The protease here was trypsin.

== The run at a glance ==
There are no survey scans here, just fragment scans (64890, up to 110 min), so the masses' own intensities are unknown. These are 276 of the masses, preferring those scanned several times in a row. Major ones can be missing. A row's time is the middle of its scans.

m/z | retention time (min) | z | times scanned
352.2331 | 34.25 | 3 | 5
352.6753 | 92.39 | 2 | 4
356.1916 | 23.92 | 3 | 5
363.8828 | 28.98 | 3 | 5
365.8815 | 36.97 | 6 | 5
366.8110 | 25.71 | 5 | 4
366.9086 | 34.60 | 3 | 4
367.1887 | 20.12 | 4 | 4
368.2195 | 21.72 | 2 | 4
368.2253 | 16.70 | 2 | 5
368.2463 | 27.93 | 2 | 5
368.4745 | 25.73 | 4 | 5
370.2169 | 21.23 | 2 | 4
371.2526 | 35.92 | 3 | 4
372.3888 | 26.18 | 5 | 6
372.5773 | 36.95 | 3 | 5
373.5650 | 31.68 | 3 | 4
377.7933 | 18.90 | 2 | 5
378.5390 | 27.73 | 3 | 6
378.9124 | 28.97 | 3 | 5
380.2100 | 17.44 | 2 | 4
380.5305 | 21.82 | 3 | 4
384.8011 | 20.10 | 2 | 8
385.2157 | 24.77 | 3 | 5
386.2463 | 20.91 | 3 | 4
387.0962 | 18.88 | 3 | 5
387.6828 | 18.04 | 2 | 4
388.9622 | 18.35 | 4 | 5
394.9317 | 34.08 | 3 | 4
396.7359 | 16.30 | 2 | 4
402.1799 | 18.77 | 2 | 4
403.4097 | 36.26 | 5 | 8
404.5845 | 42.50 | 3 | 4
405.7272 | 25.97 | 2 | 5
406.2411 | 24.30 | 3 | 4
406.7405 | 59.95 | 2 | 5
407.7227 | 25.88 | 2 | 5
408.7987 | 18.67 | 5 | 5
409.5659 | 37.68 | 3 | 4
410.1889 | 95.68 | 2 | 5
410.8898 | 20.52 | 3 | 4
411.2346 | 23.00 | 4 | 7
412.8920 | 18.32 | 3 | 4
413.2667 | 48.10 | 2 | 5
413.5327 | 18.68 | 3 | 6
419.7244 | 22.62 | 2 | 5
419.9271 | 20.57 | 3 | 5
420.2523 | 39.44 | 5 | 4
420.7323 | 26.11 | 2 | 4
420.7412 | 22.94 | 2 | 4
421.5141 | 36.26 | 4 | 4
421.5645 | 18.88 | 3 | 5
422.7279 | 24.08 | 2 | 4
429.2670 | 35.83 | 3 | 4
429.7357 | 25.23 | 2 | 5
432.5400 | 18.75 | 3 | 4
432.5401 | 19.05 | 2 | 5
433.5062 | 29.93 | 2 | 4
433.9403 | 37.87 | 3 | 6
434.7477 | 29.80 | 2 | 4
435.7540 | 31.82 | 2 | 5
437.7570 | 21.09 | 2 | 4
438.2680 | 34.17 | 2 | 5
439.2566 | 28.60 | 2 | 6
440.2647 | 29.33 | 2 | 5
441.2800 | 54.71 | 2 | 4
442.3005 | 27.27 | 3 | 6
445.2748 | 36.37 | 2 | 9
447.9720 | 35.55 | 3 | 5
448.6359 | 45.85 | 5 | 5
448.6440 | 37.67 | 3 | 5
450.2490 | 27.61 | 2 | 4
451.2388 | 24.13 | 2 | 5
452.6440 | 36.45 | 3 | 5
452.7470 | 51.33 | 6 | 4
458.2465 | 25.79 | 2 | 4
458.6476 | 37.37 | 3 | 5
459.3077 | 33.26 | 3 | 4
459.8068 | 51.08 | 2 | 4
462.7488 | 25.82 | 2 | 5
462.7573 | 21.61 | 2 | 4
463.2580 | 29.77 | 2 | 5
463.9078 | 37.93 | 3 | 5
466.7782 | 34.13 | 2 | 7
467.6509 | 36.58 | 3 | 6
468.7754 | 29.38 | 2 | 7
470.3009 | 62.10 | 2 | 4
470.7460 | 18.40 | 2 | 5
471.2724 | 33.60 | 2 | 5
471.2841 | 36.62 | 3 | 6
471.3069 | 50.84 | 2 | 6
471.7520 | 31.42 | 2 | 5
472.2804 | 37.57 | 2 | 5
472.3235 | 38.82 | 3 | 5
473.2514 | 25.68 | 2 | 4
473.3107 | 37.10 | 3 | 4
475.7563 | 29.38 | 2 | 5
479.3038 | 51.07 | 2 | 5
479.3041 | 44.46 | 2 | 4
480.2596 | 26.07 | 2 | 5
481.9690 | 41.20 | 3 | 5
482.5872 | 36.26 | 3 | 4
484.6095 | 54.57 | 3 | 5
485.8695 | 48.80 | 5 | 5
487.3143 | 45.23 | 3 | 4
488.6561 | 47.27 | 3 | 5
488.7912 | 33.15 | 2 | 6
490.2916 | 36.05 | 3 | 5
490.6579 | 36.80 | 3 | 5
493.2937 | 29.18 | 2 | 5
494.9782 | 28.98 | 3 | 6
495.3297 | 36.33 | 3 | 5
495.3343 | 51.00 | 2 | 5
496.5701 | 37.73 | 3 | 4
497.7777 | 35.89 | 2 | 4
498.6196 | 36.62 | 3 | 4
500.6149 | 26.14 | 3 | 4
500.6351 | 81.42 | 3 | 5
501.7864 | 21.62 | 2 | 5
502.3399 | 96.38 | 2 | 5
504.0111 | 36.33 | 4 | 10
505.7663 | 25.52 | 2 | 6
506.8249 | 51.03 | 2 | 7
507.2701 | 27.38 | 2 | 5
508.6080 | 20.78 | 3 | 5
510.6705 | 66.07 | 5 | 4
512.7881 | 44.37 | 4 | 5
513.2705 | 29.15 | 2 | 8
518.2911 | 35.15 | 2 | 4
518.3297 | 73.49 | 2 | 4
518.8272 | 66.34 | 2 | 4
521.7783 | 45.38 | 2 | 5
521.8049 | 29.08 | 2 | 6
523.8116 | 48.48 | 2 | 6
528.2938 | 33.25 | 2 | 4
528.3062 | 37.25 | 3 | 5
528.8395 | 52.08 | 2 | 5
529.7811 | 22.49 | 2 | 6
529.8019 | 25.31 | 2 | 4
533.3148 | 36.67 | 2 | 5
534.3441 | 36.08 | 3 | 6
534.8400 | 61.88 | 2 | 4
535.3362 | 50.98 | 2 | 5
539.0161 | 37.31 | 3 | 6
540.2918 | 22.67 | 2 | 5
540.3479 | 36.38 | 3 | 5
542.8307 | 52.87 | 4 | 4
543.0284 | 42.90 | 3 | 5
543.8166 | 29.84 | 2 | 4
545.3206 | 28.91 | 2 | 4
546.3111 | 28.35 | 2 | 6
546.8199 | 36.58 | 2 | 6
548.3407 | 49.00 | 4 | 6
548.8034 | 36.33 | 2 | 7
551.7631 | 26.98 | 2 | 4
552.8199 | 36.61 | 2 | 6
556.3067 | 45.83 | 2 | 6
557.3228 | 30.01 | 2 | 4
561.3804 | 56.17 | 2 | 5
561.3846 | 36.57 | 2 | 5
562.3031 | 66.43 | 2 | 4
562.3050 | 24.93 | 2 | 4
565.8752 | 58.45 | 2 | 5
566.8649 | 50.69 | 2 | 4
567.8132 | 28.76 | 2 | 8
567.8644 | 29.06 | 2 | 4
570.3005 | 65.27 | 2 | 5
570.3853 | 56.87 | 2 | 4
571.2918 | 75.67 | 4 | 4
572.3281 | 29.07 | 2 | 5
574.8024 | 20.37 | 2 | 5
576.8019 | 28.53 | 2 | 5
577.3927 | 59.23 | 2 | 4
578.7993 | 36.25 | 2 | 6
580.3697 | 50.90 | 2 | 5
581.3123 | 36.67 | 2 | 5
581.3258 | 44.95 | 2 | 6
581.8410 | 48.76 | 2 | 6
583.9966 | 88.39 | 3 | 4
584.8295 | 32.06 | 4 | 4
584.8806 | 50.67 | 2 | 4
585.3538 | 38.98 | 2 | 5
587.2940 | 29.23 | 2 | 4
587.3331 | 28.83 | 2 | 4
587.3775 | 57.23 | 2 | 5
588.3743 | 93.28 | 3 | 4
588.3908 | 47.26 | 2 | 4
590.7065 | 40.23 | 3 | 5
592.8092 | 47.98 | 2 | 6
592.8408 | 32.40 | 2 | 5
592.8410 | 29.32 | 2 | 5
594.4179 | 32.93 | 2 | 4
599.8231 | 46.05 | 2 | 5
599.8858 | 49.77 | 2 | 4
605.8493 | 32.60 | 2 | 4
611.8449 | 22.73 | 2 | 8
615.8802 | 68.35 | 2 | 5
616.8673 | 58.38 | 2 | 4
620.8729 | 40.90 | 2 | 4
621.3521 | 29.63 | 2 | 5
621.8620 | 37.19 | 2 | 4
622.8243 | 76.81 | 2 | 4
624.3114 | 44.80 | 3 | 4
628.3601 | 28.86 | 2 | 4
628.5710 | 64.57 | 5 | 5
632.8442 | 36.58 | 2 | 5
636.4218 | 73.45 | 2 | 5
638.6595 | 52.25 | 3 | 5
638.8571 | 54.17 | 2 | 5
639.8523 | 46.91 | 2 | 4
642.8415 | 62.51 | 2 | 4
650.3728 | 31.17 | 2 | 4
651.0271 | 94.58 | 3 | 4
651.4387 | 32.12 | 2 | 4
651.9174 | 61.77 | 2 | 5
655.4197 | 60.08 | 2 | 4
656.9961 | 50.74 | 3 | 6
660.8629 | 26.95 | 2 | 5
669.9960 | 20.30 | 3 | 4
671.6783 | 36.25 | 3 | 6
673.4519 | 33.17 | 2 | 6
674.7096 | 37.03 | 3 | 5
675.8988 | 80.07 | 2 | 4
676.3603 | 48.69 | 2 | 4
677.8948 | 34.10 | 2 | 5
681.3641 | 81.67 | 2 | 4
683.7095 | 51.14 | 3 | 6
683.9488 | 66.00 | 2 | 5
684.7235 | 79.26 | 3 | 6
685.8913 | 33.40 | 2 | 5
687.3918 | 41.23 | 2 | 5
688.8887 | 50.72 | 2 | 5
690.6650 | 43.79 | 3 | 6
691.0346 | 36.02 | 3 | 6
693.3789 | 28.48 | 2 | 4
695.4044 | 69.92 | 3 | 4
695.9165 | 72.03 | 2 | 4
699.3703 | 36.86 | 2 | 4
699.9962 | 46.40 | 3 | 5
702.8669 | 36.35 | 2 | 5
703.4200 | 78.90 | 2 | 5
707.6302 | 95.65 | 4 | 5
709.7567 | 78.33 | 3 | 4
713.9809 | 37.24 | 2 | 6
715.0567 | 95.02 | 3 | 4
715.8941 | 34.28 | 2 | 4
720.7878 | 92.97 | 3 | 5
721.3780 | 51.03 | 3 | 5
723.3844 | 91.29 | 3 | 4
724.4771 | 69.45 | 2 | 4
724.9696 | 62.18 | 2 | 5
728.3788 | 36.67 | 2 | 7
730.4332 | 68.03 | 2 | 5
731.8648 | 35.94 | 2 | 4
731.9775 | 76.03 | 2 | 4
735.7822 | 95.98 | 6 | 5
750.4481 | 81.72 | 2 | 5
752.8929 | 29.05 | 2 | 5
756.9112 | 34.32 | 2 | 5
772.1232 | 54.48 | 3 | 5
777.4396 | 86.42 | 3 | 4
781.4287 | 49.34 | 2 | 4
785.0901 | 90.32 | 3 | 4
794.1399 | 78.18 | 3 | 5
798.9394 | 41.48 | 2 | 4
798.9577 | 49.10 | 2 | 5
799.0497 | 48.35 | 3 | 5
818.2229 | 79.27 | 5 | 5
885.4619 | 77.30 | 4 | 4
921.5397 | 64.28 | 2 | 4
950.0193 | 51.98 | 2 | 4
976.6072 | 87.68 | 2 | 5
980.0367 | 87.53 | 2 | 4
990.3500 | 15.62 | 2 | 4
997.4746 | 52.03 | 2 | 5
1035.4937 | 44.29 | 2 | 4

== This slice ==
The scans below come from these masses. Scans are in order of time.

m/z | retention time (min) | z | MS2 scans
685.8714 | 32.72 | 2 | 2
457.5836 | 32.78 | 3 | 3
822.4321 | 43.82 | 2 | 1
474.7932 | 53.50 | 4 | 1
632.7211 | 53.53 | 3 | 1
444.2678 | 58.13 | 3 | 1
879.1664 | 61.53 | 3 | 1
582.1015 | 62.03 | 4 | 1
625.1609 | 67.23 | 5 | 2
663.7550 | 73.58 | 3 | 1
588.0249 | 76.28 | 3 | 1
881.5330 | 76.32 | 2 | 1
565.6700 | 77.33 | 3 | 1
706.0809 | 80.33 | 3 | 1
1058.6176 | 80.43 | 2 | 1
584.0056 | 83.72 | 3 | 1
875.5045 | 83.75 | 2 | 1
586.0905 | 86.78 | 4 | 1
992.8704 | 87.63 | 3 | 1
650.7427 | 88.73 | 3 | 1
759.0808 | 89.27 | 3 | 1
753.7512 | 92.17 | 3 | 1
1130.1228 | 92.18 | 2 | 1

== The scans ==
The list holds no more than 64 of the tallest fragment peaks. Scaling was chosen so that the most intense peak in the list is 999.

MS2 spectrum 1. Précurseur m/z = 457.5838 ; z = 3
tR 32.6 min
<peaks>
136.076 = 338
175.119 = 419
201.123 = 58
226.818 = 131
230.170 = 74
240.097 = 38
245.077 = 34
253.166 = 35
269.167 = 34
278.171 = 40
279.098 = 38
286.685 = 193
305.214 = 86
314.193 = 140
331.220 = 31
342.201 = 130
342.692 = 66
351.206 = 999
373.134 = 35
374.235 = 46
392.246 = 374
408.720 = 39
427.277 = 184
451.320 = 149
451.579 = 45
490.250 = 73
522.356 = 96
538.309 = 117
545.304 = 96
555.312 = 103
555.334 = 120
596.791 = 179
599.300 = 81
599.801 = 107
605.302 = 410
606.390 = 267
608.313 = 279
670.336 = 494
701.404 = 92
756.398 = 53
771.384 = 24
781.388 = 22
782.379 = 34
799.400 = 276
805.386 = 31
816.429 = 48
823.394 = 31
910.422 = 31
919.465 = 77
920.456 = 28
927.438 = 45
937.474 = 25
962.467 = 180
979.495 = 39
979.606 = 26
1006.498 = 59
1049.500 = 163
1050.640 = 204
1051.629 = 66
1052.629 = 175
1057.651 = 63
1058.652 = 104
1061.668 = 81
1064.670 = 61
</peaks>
Explained peaks: [(136.076, "immonium Y"), (175.119, "y1"), (245.077, "int(DE)"), (278.171, "y4-NH3++"), (279.098, "int(YD)"), (286.685, "y4++"), (305.214, "cleaved tag"), (314.193, "y2-NH3"), (331.220, "y2"), (342.201, "y5-H2O++"), (342.692, "y5-NH3++"), (351.206, "y5++"), (373.134, "int(DEQ)"), (392.246, "b1"), (408.720, "y6++"), (427.277, "y3-NH3"), (451.579, "parent-H2O+++"), (490.250, "y7++"), (555.312, "b2"), (555.334, "y4-NH3"), (670.336, "b3"), (701.404, "y5"), (799.400, "y6-NH3"), (816.429, "y6"), (927.438, "b5"), (962.467, "y7-NH3"), (979.495, "y7")]
Likeliest peptide: (+304.21)-SYDEQIRR - 99%

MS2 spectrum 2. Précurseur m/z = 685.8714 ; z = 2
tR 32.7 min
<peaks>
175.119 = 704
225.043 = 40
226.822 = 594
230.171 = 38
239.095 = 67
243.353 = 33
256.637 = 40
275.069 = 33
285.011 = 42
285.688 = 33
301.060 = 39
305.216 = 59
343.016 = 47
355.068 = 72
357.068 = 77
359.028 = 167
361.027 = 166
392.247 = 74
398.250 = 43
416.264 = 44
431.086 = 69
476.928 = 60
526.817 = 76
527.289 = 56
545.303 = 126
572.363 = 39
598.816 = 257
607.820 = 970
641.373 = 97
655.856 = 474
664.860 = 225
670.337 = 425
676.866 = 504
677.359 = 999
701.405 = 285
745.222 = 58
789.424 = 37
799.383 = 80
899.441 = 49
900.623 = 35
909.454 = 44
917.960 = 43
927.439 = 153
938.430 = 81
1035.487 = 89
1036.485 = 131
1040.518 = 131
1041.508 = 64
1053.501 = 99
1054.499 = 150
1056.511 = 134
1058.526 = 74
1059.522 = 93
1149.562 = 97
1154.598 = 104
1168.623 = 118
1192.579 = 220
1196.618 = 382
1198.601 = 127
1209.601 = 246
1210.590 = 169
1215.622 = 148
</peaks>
The same neutral mass as scan 1, at another charge and at about the same time. Shared peaks include scan 1's b1, b3, b5, y1 and y5.
Explained peaks: [(175.119, "y1"), (305.216, "cleaved tag"), (392.247, "b1"), (398.250, "int(QIR)"), (572.363, "y4"), (598.816, "b7++"), (670.337, "b3"), (676.866, "parent-H2O++"), (677.359, "parent-NH3++"), (701.405, "y5"), (799.383, "b4"), (899.441, "a5"), (927.439, "b5"), (1040.518, "b6"), (1168.623, "a7"), (1196.618, "b7")]
Likeliest peptide: (+304.21)-SYDEQIRR - 98%

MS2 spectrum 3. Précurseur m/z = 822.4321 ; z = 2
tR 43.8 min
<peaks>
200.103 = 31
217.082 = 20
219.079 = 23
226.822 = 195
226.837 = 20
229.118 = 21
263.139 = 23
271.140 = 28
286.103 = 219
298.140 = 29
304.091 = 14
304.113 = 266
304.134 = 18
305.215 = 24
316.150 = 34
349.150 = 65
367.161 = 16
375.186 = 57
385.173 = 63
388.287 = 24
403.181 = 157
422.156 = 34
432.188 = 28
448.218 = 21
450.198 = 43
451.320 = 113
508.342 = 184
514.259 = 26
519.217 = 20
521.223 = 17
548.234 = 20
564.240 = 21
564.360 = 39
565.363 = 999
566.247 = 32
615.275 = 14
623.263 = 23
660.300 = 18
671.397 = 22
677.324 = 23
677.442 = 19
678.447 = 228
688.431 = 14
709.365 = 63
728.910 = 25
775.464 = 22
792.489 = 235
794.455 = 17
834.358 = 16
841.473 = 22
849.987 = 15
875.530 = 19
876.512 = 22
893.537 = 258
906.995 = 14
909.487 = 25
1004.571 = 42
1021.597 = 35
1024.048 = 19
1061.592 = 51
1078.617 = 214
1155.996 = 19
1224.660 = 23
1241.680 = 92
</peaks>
Explained peaks: [(217.082, "int(SE)"), (229.118, "int(EV)"), (263.139, "int(VY)"), (286.103, "b3-H2O"), (298.140, "int(SEV-H2O)"), (304.113, "b3"), (305.215, "cleaved tag"), (316.150, "int(SEV)"), (349.150, "int(YGQ)"), (375.186, "a4"), (385.173, "b4-H2O"), (403.181, "b4"), (448.218, "int(VYGQ)"), (450.198, "int(YGQT)"), (451.320, "y1"), (508.342, "y2"), (548.234, "b5-H2O"), (565.363, "y3"), (566.247, "b5"), (623.263, "b6"), (678.447, "y4"), (775.464, "y5-NH3"), (792.489, "y5"), (834.358, "b8-H2O"), (875.530, "y6-H2O"), (876.512, "y6-NH3"), (893.537, "y6"), (1004.571, "y7-NH3"), (1021.597, "y7"), (1061.592, "y8-NH3"), (1078.617, "y8"), (1224.660, "y9-NH3"), (1241.680, "y9")]
Likeliest peptide: SSEVYGQTNIGGK(+304.21) - 99%

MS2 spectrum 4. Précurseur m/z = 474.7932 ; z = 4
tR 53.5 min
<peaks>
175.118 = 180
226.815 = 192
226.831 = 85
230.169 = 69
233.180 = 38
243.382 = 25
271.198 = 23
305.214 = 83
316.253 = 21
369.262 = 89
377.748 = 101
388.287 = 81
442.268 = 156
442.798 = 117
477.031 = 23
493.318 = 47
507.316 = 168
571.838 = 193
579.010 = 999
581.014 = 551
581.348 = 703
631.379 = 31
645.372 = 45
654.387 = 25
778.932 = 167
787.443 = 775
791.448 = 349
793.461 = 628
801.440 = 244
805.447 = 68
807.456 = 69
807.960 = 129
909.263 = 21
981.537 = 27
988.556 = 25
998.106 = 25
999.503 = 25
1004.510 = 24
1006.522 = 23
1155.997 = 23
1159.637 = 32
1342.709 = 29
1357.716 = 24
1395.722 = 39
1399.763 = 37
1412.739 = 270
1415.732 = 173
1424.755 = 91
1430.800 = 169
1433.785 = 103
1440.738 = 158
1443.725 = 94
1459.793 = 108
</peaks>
Explained peaks: [(175.118, "y1"), (305.214, "cleaved tag"), (369.262, "b1++"), (377.748, "y3++"), (442.268, "y4++"), (442.798, "b2++"), (507.316, "b3++"), (571.838, "b4++"), (645.372, "b5++"), (1159.637, "y6")]
Likeliest peptide: (+304.21)-K(+304.21)FEEFK(+304.21)R - 90%

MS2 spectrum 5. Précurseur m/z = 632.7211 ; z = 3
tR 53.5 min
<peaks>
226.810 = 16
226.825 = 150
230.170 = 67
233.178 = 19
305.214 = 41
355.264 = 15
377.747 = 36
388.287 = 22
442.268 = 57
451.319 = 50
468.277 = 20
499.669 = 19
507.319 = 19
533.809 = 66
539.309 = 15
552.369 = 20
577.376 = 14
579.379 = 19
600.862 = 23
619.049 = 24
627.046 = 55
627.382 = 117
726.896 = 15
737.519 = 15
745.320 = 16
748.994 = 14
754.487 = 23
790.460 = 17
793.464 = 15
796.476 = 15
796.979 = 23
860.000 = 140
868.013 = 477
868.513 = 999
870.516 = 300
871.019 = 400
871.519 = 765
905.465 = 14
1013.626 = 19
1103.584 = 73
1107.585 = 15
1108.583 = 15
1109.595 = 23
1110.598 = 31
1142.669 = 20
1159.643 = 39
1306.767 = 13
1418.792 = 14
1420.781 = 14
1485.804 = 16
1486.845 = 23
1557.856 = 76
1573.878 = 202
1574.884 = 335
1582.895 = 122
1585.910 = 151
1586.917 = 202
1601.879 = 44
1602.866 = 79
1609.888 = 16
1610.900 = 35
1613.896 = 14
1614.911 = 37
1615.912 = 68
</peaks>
Same neutral mass as scan 4, at another charge and at about the same time. Shared peaks include scan 4's b3++, y3++, y4++ and y6.
Explained peaks: [(305.214, "cleaved tag"), (377.747, "y3++"), (442.268, "y4++"), (507.319, "b3++"), (627.046, "parent-NH3+++"), (627.382, "parent-NH3+++ 13C"), (737.519, "b1"), (754.487, "y3"), (1013.626, "b3"), (1142.669, "b4"), (1159.643, "y6")]
Likeliest peptide: (+304.21)-K(+304.21)FEEFK(+304.21)R - 80%

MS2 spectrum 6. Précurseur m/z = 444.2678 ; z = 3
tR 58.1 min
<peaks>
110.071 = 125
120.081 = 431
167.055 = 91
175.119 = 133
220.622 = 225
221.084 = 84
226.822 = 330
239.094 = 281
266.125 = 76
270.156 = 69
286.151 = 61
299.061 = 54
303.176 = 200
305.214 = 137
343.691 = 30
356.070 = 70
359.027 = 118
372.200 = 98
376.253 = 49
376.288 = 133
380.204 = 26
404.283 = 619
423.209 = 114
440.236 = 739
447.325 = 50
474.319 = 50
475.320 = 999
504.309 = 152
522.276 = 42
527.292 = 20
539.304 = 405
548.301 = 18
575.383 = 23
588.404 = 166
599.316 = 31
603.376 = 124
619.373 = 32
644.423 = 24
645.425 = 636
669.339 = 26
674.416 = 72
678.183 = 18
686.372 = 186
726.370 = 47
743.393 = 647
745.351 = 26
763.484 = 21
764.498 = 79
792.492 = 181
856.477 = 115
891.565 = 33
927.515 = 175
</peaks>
Explained peaks: [(110.071, "immonium H"), (120.081, "immonium F"), (175.119, "y1"), (220.622, "y3++"), (266.125, "int(HQ)"), (270.156, "y4++"), (286.151, "y2-NH3"), (303.176, "y2"), (305.214, "cleaved tag"), (343.691, "y5++"), (372.200, "y6++"), (376.288, "a1"), (404.283, "b1"), (423.209, "y3-NH3"), (440.236, "y3"), (447.325, "a2"), (475.320, "b2"), (522.276, "y4-NH3"), (539.304, "y4"), (588.404, "b3"), (645.425, "b4"), (669.339, "y5-NH3"), (686.372, "y5"), (726.370, "y6-NH3"), (743.393, "y6"), (764.498, "a5"), (792.492, "b5"), (856.477, "y7"), (891.565, "b6"), (927.515, "y8")]
Likeliest peptide: (+304.21)-VALGFVHQR - 99%

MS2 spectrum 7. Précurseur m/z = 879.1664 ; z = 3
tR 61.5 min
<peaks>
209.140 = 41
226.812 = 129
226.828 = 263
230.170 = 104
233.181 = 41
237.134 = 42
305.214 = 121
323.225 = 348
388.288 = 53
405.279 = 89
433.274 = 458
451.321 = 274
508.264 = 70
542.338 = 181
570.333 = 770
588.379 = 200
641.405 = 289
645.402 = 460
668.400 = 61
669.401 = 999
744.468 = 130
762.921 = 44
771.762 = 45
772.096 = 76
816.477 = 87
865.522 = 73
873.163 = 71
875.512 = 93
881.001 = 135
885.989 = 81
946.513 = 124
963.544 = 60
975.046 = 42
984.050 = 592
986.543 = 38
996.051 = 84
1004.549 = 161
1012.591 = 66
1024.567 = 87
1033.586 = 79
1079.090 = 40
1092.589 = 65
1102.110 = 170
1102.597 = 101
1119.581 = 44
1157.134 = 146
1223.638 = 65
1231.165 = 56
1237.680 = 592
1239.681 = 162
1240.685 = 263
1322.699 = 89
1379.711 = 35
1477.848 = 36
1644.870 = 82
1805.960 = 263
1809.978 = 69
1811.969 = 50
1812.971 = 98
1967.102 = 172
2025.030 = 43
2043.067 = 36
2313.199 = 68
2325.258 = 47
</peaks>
Explained peaks: no assignments
Likeliest peptide: no reliable match

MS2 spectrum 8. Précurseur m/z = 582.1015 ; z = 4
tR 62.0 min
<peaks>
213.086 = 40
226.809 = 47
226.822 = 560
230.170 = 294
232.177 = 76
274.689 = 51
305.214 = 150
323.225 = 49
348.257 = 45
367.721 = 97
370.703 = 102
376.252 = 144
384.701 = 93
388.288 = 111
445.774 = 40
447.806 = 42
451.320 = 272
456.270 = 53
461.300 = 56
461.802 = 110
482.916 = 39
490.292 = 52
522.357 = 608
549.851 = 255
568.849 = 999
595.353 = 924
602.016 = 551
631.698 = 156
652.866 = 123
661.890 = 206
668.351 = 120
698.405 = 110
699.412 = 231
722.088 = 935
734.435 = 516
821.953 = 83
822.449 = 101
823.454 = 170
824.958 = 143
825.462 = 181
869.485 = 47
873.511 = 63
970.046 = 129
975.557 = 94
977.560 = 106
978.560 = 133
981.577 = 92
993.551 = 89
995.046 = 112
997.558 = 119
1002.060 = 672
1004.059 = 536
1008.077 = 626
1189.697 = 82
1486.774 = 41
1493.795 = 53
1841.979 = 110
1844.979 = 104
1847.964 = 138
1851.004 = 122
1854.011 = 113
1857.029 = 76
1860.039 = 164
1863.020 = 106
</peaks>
Explained peaks: [(305.214, "cleaved tag"), (348.257, "a1"), (367.721, "y4++"), (376.252, "b1"), (445.774, "y5++"), (451.320, "y1"), (456.270, "int(WLR)"), (461.802, "b3++"), (490.292, "b2"), (522.357, "y2"), (568.849, "b5++"), (595.353, "y7++"), (602.016, "b10+++"), (652.866, "y8++"), (661.890, "b6++"), (734.435, "y4"), (873.511, "y5-NH3"), (1189.697, "y7")]
Likeliest peptide: (+304.21)-ANK(+304.21)VDWLRPDAK(+304.21) - 99%

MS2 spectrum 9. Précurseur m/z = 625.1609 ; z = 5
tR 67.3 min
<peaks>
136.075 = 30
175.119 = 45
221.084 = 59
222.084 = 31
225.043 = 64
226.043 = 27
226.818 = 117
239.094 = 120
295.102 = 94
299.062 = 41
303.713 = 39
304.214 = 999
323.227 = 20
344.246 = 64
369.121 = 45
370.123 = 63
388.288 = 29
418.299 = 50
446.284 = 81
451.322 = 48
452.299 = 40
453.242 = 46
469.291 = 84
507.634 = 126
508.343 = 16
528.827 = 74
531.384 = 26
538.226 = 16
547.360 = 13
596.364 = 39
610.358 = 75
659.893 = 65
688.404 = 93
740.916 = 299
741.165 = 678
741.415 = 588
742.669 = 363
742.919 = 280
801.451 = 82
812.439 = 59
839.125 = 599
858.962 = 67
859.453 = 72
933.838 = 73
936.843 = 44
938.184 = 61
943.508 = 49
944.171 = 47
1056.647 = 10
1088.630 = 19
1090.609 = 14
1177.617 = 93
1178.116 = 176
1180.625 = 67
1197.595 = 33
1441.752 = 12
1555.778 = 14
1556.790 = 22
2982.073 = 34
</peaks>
Explained peaks: [(136.075, "immonium Y"), (175.119, "y1"), (304.214, "y2++"), (344.246, "b3++"), (418.299, "b1"), (469.291, "y9+++"), (507.634, "y10+++"), (528.827, "b7++"), (531.384, "b2"), (610.358, "b8++"), (659.893, "b9++"), (688.404, "b10++"), (801.451, "b12++"), (812.439, "y19+++"), (839.125, "b20+++"), (858.962, "b13++"), (1056.647, "b7")]
Likeliest peptide: (+304.21)-IIRPSANYVGPEDRPFVALDK(+304.21)R - 99%

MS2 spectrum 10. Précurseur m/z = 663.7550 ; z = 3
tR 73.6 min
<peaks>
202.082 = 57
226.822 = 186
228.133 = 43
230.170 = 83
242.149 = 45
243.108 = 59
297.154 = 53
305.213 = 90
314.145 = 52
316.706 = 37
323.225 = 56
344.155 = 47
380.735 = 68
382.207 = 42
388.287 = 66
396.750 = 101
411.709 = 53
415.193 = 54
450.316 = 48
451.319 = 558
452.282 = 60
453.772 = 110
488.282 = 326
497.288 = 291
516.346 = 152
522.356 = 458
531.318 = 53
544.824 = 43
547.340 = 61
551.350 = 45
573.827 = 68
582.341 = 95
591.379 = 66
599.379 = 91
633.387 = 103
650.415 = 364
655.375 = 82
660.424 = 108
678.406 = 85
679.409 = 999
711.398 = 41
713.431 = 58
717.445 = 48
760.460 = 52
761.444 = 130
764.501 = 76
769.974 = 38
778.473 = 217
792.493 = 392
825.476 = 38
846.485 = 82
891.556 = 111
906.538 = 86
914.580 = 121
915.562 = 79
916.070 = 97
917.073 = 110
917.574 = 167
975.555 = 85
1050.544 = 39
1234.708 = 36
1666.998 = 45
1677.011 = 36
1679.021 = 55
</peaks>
Explained peaks: [(305.213, "cleaved tag"), (451.319, "y1"), (452.282, "b1"), (551.350, "b2"), (599.379, "b5++"), (650.415, "b3"), (713.431, "b7++"), (769.974, "b8++")]
Likeliest peptide: (+304.21)-FVVK(+304.21)DVEIK(+304.21) - 50% / (+304.21)-FVRAEK(+304.21)AGAK(+304.21) - 5%
Likely also present: (+304.21)-EILGEM(+15.99)GLGLGM(+15.99)K(+304.21), 3+, precursor 663.37. Ions: b2 547.340, y3 655.375, b3 660.424, b4 717.445, y5 825.476, b5 846.485, b7 1050.544

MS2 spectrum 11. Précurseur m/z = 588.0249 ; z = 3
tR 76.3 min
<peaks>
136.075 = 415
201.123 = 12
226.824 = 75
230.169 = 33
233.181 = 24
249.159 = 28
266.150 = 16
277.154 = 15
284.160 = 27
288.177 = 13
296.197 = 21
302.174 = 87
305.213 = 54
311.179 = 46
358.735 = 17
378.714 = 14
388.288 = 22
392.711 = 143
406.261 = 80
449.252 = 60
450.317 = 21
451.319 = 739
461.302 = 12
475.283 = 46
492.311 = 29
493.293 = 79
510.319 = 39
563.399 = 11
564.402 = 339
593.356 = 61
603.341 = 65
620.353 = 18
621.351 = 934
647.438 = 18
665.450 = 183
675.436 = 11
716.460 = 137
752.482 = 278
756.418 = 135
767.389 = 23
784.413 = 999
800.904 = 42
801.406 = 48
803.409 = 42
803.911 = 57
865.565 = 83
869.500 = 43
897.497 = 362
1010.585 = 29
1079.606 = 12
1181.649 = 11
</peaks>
Explained peaks: [(136.075, "immonium Y"), (201.123, "int(LS)"), (249.159, "int(YL-CO)"), (277.154, "int(YL)"), (305.213, "cleaved tag"), (406.261, "b1"), (451.319, "y1"), (475.283, "b2-H2O"), (493.293, "b2"), (564.402, "y2"), (593.356, "a3"), (603.341, "b3-H2O"), (621.351, "b3"), (647.438, "y3-H2O"), (665.450, "y3"), (752.482, "y4"), (756.418, "a4"), (767.389, "b4-NH3"), (784.413, "b4"), (865.565, "y5"), (869.500, "a5"), (897.497, "b5"), (1010.585, "b6"), (1079.606, "b7-H2O")]
Likeliest peptide: (+304.21)-TSQYLLSTLK(+304.21) - 99%

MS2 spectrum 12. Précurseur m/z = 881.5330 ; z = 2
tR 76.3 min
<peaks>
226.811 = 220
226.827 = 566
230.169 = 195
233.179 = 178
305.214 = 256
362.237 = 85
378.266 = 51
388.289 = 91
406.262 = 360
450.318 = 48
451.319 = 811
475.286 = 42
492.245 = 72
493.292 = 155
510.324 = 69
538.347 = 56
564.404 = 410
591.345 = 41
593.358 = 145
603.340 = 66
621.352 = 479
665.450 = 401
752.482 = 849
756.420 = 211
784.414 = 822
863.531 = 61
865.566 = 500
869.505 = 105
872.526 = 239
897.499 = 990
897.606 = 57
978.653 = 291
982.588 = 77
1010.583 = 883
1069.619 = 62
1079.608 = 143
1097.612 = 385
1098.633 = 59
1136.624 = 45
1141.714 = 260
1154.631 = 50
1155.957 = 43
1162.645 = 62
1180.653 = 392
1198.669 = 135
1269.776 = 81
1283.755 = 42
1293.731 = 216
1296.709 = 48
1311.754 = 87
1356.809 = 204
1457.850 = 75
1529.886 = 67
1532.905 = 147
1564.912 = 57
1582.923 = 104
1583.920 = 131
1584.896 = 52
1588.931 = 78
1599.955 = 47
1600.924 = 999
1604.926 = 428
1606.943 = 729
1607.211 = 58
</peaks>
The same neutral mass as scan 11, at another charge and at about the same time. Shared peaks include that scan's b4, b5, b6, y1, y2, y3, y4 and y5.
Explained peaks: [(305.214, "cleaved tag"), (378.266, "a1"), (406.262, "b1"), (451.319, "y1"), (475.286, "b2-H2O"), (492.245, "int(SQYL)"), (493.292, "b2"), (564.404, "y2"), (593.358, "a3"), (603.340, "b3-H2O"), (621.352, "b3"), (665.450, "y3"), (752.482, "y4"), (756.420, "a4"), (784.414, "b4"), (865.566, "y5"), (869.505, "a5"), (872.526, "parent-H2O++"), (897.499, "b5"), (978.653, "y6"), (982.588, "a6"), (1010.583, "b6"), (1069.619, "a7"), (1079.608, "b7-H2O"), (1097.612, "b7"), (1141.714, "y7"), (1180.653, "b8-H2O"), (1198.669, "b8"), (1269.776, "y8"), (1283.755, "a9"), (1293.731, "b9-H2O"), (1311.754, "b9"), (1356.809, "y9")]
Likeliest peptide: (+304.21)-TSQYLLSTLK(+304.21) - 99%

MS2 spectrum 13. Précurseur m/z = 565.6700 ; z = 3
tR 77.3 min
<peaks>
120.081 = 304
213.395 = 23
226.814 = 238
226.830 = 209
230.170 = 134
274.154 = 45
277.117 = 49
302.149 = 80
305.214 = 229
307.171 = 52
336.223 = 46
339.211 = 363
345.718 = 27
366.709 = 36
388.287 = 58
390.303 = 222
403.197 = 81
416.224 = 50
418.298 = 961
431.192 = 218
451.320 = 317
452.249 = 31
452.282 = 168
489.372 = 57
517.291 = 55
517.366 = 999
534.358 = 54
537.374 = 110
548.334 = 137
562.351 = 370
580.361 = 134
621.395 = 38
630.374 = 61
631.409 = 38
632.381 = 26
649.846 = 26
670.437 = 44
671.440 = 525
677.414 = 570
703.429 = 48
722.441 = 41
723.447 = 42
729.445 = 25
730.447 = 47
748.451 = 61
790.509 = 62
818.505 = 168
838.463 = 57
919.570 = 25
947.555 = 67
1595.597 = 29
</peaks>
Explained peaks: [(120.081, "immonium F"), (277.117, "int(FE)"), (302.149, "int(PGF)"), (305.214, "cleaved tag"), (339.211, "y3++"), (390.303, "a1"), (418.298, "b1"), (431.192, "int(PGFE)"), (451.320, "y1"), (489.372, "a2"), (517.366, "b2"), (562.351, "y2-H2O"), (580.361, "y2"), (671.440, "b4"), (677.414, "y3"), (730.447, "y4-H2O"), (748.451, "y4"), (790.509, "a5"), (818.505, "b5"), (947.555, "b6")]
Likeliest peptide: (+304.21)-LVPGFEAPT(+27.99)K(+304.21) - 90%

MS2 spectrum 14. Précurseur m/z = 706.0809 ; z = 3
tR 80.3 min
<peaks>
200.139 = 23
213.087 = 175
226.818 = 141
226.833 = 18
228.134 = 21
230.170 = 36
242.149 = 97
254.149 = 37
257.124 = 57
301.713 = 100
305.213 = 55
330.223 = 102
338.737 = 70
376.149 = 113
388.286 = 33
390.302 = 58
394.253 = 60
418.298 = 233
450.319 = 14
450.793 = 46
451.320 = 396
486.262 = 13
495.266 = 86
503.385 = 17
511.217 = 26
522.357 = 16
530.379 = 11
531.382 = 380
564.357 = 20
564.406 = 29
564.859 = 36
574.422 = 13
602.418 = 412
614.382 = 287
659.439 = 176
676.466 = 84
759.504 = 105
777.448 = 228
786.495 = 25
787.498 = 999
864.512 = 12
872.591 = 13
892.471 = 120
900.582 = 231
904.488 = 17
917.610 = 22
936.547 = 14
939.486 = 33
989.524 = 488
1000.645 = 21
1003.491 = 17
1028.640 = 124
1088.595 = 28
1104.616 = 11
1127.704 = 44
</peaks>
Explained peaks: [(200.139, "int(QV-CO)"), (213.087, "int(PD)"), (228.134, "int(QV)"), (242.149, "int(QI)"), (257.124, "int(AGQ)"), (305.213, "cleaved tag"), (376.149, "int(PDY)"), (390.302, "a1"), (418.298, "b1"), (451.320, "y1"), (486.262, "y5-H2O++"), (495.266, "y5++"), (503.385, "a2"), (531.382, "b2"), (574.422, "a3"), (602.418, "b3"), (614.382, "y2"), (659.439, "b4"), (759.504, "a5"), (777.448, "y3"), (787.498, "b5"), (872.591, "a6"), (892.471, "y4"), (900.582, "b6"), (989.524, "y5"), (1000.645, "a7"), (1028.640, "b7"), (1088.595, "y6"), (1127.704, "b8")]
Likeliest peptide: (+304.21)-IIAGQIQVPDYYK(+304.21) - 99%

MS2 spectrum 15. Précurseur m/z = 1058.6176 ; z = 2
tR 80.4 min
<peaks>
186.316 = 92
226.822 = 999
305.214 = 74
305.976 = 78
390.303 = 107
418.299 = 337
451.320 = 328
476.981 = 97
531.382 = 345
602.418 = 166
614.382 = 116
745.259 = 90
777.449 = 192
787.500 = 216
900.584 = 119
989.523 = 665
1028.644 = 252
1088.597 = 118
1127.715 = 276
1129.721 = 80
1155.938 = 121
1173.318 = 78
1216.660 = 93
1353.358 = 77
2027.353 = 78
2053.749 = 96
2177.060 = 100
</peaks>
Same neutral mass as scan 14, in a different charge state and at about the same time. The peaks in common include scan 14's b6, b7, b8, y1, y2, y3, y5 and y6.
Explained peaks: [(305.214, "cleaved tag"), (390.303, "a1"), (418.299, "b1"), (451.320, "y1"), (531.382, "b2"), (602.418, "b3"), (614.382, "y2"), (777.449, "y3"), (787.500, "b5"), (900.584, "b6"), (989.523, "y5"), (1028.644, "b7"), (1088.597, "y6"), (1127.715, "b8"), (1216.660, "y7")]
Likeliest peptide: (+304.21)-IIAGQIQVPDYYK(+304.21) - 99%

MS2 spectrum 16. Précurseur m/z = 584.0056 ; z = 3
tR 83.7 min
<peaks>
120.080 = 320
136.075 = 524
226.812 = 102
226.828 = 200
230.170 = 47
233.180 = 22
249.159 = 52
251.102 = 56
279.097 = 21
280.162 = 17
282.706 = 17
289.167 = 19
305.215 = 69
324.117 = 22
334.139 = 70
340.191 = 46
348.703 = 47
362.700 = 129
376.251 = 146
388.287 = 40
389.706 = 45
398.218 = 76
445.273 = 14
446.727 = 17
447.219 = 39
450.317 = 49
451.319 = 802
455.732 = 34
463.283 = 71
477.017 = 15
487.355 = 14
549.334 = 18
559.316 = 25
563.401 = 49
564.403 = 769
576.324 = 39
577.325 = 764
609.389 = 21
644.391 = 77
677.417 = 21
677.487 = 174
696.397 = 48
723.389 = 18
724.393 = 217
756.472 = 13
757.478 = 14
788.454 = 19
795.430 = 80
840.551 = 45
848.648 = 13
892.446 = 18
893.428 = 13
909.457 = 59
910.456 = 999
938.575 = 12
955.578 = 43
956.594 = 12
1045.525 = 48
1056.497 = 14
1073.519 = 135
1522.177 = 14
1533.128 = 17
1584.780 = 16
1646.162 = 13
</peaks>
Explained peaks: [(120.080, "immonium F"), (136.075, "immonium Y"), (251.102, "int(DY-CO)"), (279.097, "int(DY)"), (282.706, "y2++"), (305.215, "cleaved tag"), (334.139, "int(FAD)"), (376.251, "b1"), (445.273, "b2-H2O"), (451.319, "y1"), (463.283, "b2"), (549.334, "a3"), (559.316, "b3-H2O"), (564.403, "y2"), (577.325, "b3"), (677.487, "y3"), (696.397, "a4"), (724.393, "b4"), (795.430, "b5"), (840.551, "y4"), (892.446, "b6-H2O"), (893.428, "b6-NH3"), (910.456, "b6"), (955.578, "y5"), (1045.525, "a7"), (1056.497, "b7-NH3"), (1073.519, "b7")]
Likeliest peptide: (+304.21)-ASNFADYLLK(+304.21) - 99%

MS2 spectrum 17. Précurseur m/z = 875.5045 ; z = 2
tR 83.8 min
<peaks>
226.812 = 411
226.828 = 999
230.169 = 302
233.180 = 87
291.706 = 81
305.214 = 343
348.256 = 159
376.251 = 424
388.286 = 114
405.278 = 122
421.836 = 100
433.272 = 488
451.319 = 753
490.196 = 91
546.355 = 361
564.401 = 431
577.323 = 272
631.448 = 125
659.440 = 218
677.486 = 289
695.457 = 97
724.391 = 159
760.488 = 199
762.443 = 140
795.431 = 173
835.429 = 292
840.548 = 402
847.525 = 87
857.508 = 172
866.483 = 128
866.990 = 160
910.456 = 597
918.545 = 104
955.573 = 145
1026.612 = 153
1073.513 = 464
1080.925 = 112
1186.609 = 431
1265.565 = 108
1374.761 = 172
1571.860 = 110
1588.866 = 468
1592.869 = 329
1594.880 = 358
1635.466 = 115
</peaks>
Same neutral mass as scan 16, in a different charge state and at about the same time. Recurring here: scan 16's b5, b6, b7, y1, y2, y3, y4 and y5.
Explained peaks: [(305.214, "cleaved tag"), (348.256, "a1"), (376.251, "b1"), (451.319, "y1"), (564.401, "y2"), (577.323, "b3"), (677.486, "y3"), (724.391, "b4"), (795.431, "b5"), (840.548, "y4"), (866.990, "parent-NH3++"), (910.456, "b6"), (955.573, "y5"), (1026.612, "y6"), (1073.513, "b7"), (1186.609, "b8"), (1374.761, "y9")]
Likeliest peptide: (+304.21)-ASNFADYLLK(+304.21) - 99%

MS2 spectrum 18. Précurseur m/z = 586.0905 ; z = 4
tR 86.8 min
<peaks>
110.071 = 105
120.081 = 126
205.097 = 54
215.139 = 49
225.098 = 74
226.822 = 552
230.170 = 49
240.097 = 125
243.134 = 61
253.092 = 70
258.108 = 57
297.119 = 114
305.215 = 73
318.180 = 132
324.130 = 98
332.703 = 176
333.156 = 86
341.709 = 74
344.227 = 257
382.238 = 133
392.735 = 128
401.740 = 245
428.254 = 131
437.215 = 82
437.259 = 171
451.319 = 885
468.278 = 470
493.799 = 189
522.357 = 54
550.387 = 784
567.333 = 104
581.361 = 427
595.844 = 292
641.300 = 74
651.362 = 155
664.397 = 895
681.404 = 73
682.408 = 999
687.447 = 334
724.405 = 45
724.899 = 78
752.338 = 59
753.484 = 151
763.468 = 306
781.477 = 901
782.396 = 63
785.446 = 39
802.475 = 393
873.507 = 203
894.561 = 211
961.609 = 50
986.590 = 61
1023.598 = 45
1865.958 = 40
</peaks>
Explained peaks: [(110.071, "immonium H"), (120.081, "immonium F"), (205.097, "int(GF)"), (215.139, "int(LT)"), (225.098, "int(N(+0.98)H-CO)"), (240.097, "int(EQ-H2O)"), (243.134, "int(IE)"), (253.092, "int(N(+0.98)H)"), (258.108, "int(EQ)"), (305.215, "cleaved tag"), (318.180, "int(GFL)"), (324.130, "int(AN(+0.98)H)"), (333.156, "int(QGF)"), (344.227, "y3++"), (401.740, "y4++"), (437.215, "int(LAN(+0.98)H)"), (437.259, "y5++"), (451.319, "y1"), (468.278, "b1"), (493.799, "y6++"), (550.387, "y2"), (567.333, "y7++"), (581.361, "b2"), (595.844, "y8++"), (651.362, "y9-NH3++"), (664.397, "b3-H2O"), (682.408, "b3"), (687.447, "y3"), (753.484, "a4"), (763.468, "b4-H2O"), (781.477, "b4"), (785.446, "y4-NH3"), (802.475, "y4"), (873.507, "y5"), (894.561, "b5"), (986.590, "y6"), (1023.598, "b6")]
Likeliest peptide: (+304.21)-YLTVIEQGFLAN(+0.98)HVK(+304.21) - 99%

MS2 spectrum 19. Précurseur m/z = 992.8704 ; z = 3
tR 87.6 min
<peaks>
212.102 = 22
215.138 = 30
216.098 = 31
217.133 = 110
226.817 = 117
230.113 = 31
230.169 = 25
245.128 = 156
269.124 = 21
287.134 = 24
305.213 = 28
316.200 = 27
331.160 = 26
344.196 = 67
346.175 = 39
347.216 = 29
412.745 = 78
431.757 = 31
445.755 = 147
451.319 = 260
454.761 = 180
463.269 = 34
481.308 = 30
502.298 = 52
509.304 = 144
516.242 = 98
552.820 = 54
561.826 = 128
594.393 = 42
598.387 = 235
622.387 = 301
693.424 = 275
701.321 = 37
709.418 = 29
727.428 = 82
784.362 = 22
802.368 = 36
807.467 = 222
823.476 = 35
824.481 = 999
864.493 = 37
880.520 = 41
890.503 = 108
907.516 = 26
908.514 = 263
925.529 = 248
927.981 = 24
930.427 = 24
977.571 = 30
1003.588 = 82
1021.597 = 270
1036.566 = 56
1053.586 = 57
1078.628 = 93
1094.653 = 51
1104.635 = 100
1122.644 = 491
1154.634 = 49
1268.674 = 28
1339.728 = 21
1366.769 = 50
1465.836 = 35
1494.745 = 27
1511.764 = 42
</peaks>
Explained peaks: [(212.102, "int(TQ-H2O)"), (215.138, "int(TL)"), (216.098, "int(NT)"), (217.133, "int(PF-CO)"), (230.113, "int(TQ)"), (245.128, "int(PF)"), (269.124, "int(ANT-H2O)"), (287.134, "int(ANT)"), (305.213, "cleaved tag"), (331.160, "int(TQT)"), (344.196, "int(PFV)"), (346.175, "int(TPF)"), (412.745, "y4++"), (451.319, "y1"), (463.269, "y5++"), (481.308, "a2"), (509.304, "b2"), (516.242, "int(PFVGD)"), (594.393, "a3"), (598.387, "y2"), (622.387, "b3"), (693.424, "b4"), (709.418, "y3-H2O"), (727.428, "y3"), (807.467, "b5"), (824.481, "y4"), (880.520, "a6"), (890.503, "b6-H2O"), (907.516, "y5-H2O"), (908.514, "b6"), (925.529, "y5"), (927.981, "y14++"), (1003.588, "b7-H2O"), (1021.597, "b7"), (1036.566, "y6-NH3"), (1053.586, "y6"), (1094.653, "a8"), (1104.635, "b8-H2O"), (1122.644, "b8"), (1154.634, "y7"), (1268.674, "y8"), (1366.769, "b10"), (1465.836, "b11"), (1494.745, "y11-NH3"), (1511.764, "y11")]
Likeliest peptide: (+304.21)-GFIANTLTPFVGDANTQTPEFK(+304.21) - 99%

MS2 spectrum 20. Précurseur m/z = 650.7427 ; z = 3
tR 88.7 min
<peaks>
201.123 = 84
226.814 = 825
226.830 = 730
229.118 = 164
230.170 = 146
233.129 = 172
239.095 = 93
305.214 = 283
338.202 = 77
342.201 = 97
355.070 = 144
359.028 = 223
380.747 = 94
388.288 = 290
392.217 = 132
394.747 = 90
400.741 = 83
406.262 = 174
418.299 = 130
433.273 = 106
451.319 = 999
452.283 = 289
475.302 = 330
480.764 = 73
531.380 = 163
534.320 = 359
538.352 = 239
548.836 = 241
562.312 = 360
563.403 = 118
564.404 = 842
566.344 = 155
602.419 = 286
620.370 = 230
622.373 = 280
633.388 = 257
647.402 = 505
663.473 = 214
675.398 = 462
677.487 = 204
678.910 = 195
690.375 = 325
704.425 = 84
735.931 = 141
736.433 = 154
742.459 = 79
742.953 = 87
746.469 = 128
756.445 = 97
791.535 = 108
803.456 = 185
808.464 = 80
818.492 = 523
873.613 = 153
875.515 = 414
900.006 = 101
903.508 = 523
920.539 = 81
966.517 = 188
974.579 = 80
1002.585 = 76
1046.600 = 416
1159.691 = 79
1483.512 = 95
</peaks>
Explained peaks: [(305.214, "cleaved tag"), (342.201, "int(IDL)"), (418.299, "b1"), (451.319, "y1"), (531.380, "b2"), (564.404, "y2"), (602.419, "b3"), (663.473, "y3"), (791.535, "y4"), (818.492, "b5"), (1046.600, "b7"), (1159.691, "b8")]
Likeliest peptide: (+304.21)-LLATDIDLQVLK(+304.21) - 99%
Likely also present: (+304.21)-GAEQIYIPVLIK(+304.21), 3+, precursor 651.41. Ions: b2 433.273, b3 562.312, y3 677.487, b4 690.375, b5 803.456, y5 873.613, b6 966.517

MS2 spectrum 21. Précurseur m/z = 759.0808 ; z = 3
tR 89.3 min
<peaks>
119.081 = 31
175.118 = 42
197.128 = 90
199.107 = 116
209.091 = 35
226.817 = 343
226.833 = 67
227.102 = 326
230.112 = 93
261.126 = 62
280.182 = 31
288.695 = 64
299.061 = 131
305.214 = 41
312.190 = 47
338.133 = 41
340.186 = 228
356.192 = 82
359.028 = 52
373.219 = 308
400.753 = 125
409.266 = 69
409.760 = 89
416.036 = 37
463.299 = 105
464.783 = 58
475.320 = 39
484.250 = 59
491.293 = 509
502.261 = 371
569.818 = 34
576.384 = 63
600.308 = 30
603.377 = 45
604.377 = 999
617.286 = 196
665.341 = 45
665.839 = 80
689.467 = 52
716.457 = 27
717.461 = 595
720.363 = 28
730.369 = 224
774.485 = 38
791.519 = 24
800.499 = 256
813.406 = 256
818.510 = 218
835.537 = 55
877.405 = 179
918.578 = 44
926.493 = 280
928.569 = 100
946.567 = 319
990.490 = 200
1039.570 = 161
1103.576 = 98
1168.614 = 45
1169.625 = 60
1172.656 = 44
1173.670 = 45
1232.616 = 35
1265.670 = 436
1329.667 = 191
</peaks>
Explained peaks: [(175.118, "y1"), (199.107, "int(PT)"), (209.091, "int(PE-H2O)"), (227.102, "int(PE)"), (230.112, "int(TQ)"), (261.126, "int(LM(+15.99))"), (305.214, "cleaved tag"), (340.186, "int(PEI)"), (356.192, "y3-NH3"), (373.219, "y3"), (463.299, "a1"), (484.250, "y4-H2O"), (491.293, "b1"), (502.261, "y4"), (576.384, "a2"), (600.308, "int(PEILM(+15.99))"), (604.377, "b2"), (617.286, "y5"), (665.341, "y11++"), (689.467, "a3"), (717.461, "b3"), (720.363, "y12-H2O++"), (730.369, "y6"), (800.499, "b4-H2O"), (813.406, "y7-CH4SO"), (818.510, "b4"), (877.405, "y7"), (926.493, "y8-CH4SO"), (946.567, "b5"), (990.490, "y8"), (1039.570, "y9-CH4SO"), (1103.576, "y9"), (1168.614, "y10-CH4SO"), (1169.625, "y10-CH4SO 13C"), (1172.656, "b7"), (1232.616, "y10"), (1265.670, "y11-CH4SO"), (1329.667, "y11")]
Likeliest peptide: (+304.21)-WLLTQPEILM(+15.99)LDEPTR - 99%

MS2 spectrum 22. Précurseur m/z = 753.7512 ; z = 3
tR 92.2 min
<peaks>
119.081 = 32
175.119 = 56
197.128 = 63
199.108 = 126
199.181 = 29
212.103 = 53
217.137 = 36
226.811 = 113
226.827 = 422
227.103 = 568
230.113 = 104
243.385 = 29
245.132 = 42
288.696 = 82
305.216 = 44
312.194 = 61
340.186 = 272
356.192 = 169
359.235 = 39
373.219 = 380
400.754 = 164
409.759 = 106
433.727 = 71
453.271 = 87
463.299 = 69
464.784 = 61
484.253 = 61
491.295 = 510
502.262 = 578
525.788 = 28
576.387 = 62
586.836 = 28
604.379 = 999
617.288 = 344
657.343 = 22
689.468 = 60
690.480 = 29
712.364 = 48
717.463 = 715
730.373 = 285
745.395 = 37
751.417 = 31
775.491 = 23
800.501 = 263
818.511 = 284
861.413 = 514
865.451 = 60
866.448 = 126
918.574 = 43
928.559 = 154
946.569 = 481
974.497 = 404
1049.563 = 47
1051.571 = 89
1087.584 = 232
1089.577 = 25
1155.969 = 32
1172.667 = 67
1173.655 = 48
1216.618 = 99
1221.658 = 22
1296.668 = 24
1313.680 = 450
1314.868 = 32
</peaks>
Relative to scan 21, this peptide measures about 15.99 Da lighter. Shared peaks include scan 21's b4, b5, b7, y1, y3, y4, y5 and y6. Shifted by that mass: that scan's y7 to 861.413, y8 to 974.497, y9 to 1087.584, y10 to 1216.618, y11 to 1313.680.
Explained peaks: [(175.119, "y1"), (199.108, "int(PT)"), (212.103, "int(TQ-H2O)"), (217.137, "int(LM-CO)"), (227.103, "int(PE)"), (230.113, "int(TQ)"), (245.132, "int(LM)"), (305.216, "cleaved tag"), (340.186, "int(PEI)"), (356.192, "y3-NH3"), (373.219, "y3"), (453.271, "int(PEIL)"), (463.299, "a1"), (484.253, "y4-H2O"), (491.295, "b1"), (502.262, "y4"), (576.387, "a2"), (604.379, "b2"), (617.288, "y5"), (657.343, "y11++"), (689.468, "a3"), (712.364, "y6-H2O"), (717.463, "b3"), (730.373, "y6"), (800.501, "b4-H2O"), (818.511, "b4"), (861.413, "y7"), (918.574, "a5"), (928.559, "b5-H2O"), (946.569, "b5"), (974.497, "y8"), (1087.584, "y9"), (1172.667, "b7"), (1216.618, "y10"), (1313.680, "y11")]
Likeliest peptide: (+304.21)-WLLTQPEILMLDEPTR - 99%

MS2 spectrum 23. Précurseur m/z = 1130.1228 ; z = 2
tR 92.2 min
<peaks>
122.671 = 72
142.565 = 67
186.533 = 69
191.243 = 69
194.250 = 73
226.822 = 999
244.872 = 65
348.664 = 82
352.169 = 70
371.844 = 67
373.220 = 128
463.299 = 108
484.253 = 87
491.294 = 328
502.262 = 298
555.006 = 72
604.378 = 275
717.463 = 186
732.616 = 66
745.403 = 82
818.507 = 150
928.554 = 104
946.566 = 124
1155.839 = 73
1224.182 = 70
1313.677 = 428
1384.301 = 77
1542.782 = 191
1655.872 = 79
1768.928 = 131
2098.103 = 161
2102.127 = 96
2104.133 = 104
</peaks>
The same neutral mass as scan 22, in a different charge state and at about the same time. Shared peaks include scan 22's b1, b2, b3, b4, b5, y3, y4 and y11.
Explained peaks: [(373.220, "y3"), (463.299, "a1"), (484.253, "y4-H2O"), (491.294, "b1"), (502.262, "y4"), (604.378, "b2"), (717.463, "b3"), (818.507, "b4"), (928.554, "b5-H2O"), (946.566, "b5"), (1313.677, "y11"), (1542.782, "y13"), (1655.872, "y14")]
Likeliest peptide: (+304.21)-WLLTQPEILMLDEPTR - 90%

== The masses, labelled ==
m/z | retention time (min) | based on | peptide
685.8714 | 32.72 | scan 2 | (+304.21)-SYDEQIRR
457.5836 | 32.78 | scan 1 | (+304.21)-SYDEQIRR
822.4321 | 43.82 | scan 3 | SSEVYGQTNIGGK(+304.21)
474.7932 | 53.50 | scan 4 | (+304.21)-K(+304.21)FEEFK(+304.21)R
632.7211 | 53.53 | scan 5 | (+304.21)-K(+304.21)FEEFK(+304.21)R (uncertain)
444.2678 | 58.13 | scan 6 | (+304.21)-VALGFVHQR
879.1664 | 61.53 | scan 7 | unassigned
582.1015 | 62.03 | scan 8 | (+304.21)-ANK(+304.21)VDWLRPDAK(+304.21)
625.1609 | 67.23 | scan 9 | (+304.21)-IIRPSANYVGPEDRPFVALDK(+304.21)R
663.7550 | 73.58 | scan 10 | (+304.21)-FVVK(+304.21)DVEIK(+304.21) (uncertain)
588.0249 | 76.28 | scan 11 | (+304.21)-TSQYLLSTLK(+304.21)
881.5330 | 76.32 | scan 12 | (+304.21)-TSQYLLSTLK(+304.21)
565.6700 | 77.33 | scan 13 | (+304.21)-LVPGFEAPT(+27.99)K(+304.21)
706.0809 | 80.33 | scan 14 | (+304.21)-IIAGQIQVPDYYK(+304.21)
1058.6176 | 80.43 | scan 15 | (+304.21)-IIAGQIQVPDYYK(+304.21)
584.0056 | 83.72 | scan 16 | (+304.21)-ASNFADYLLK(+304.21)
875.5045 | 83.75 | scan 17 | (+304.21)-ASNFADYLLK(+304.21)
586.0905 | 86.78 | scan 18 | (+304.21)-YLTVIEQGFLAN(+0.98)HVK(+304.21)
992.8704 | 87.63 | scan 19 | (+304.21)-GFIANTLTPFVGDANTQTPEFK(+304.21)
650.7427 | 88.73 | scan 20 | (+304.21)-LLATDIDLQVLK(+304.21)
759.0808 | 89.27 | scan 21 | (+304.21)-WLLTQPEILM(+15.99)LDEPTR
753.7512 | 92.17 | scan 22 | (+304.21)-WLLTQPEILMLDEPTR
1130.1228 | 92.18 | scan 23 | (+304.21)-WLLTQPEILMLDEPTR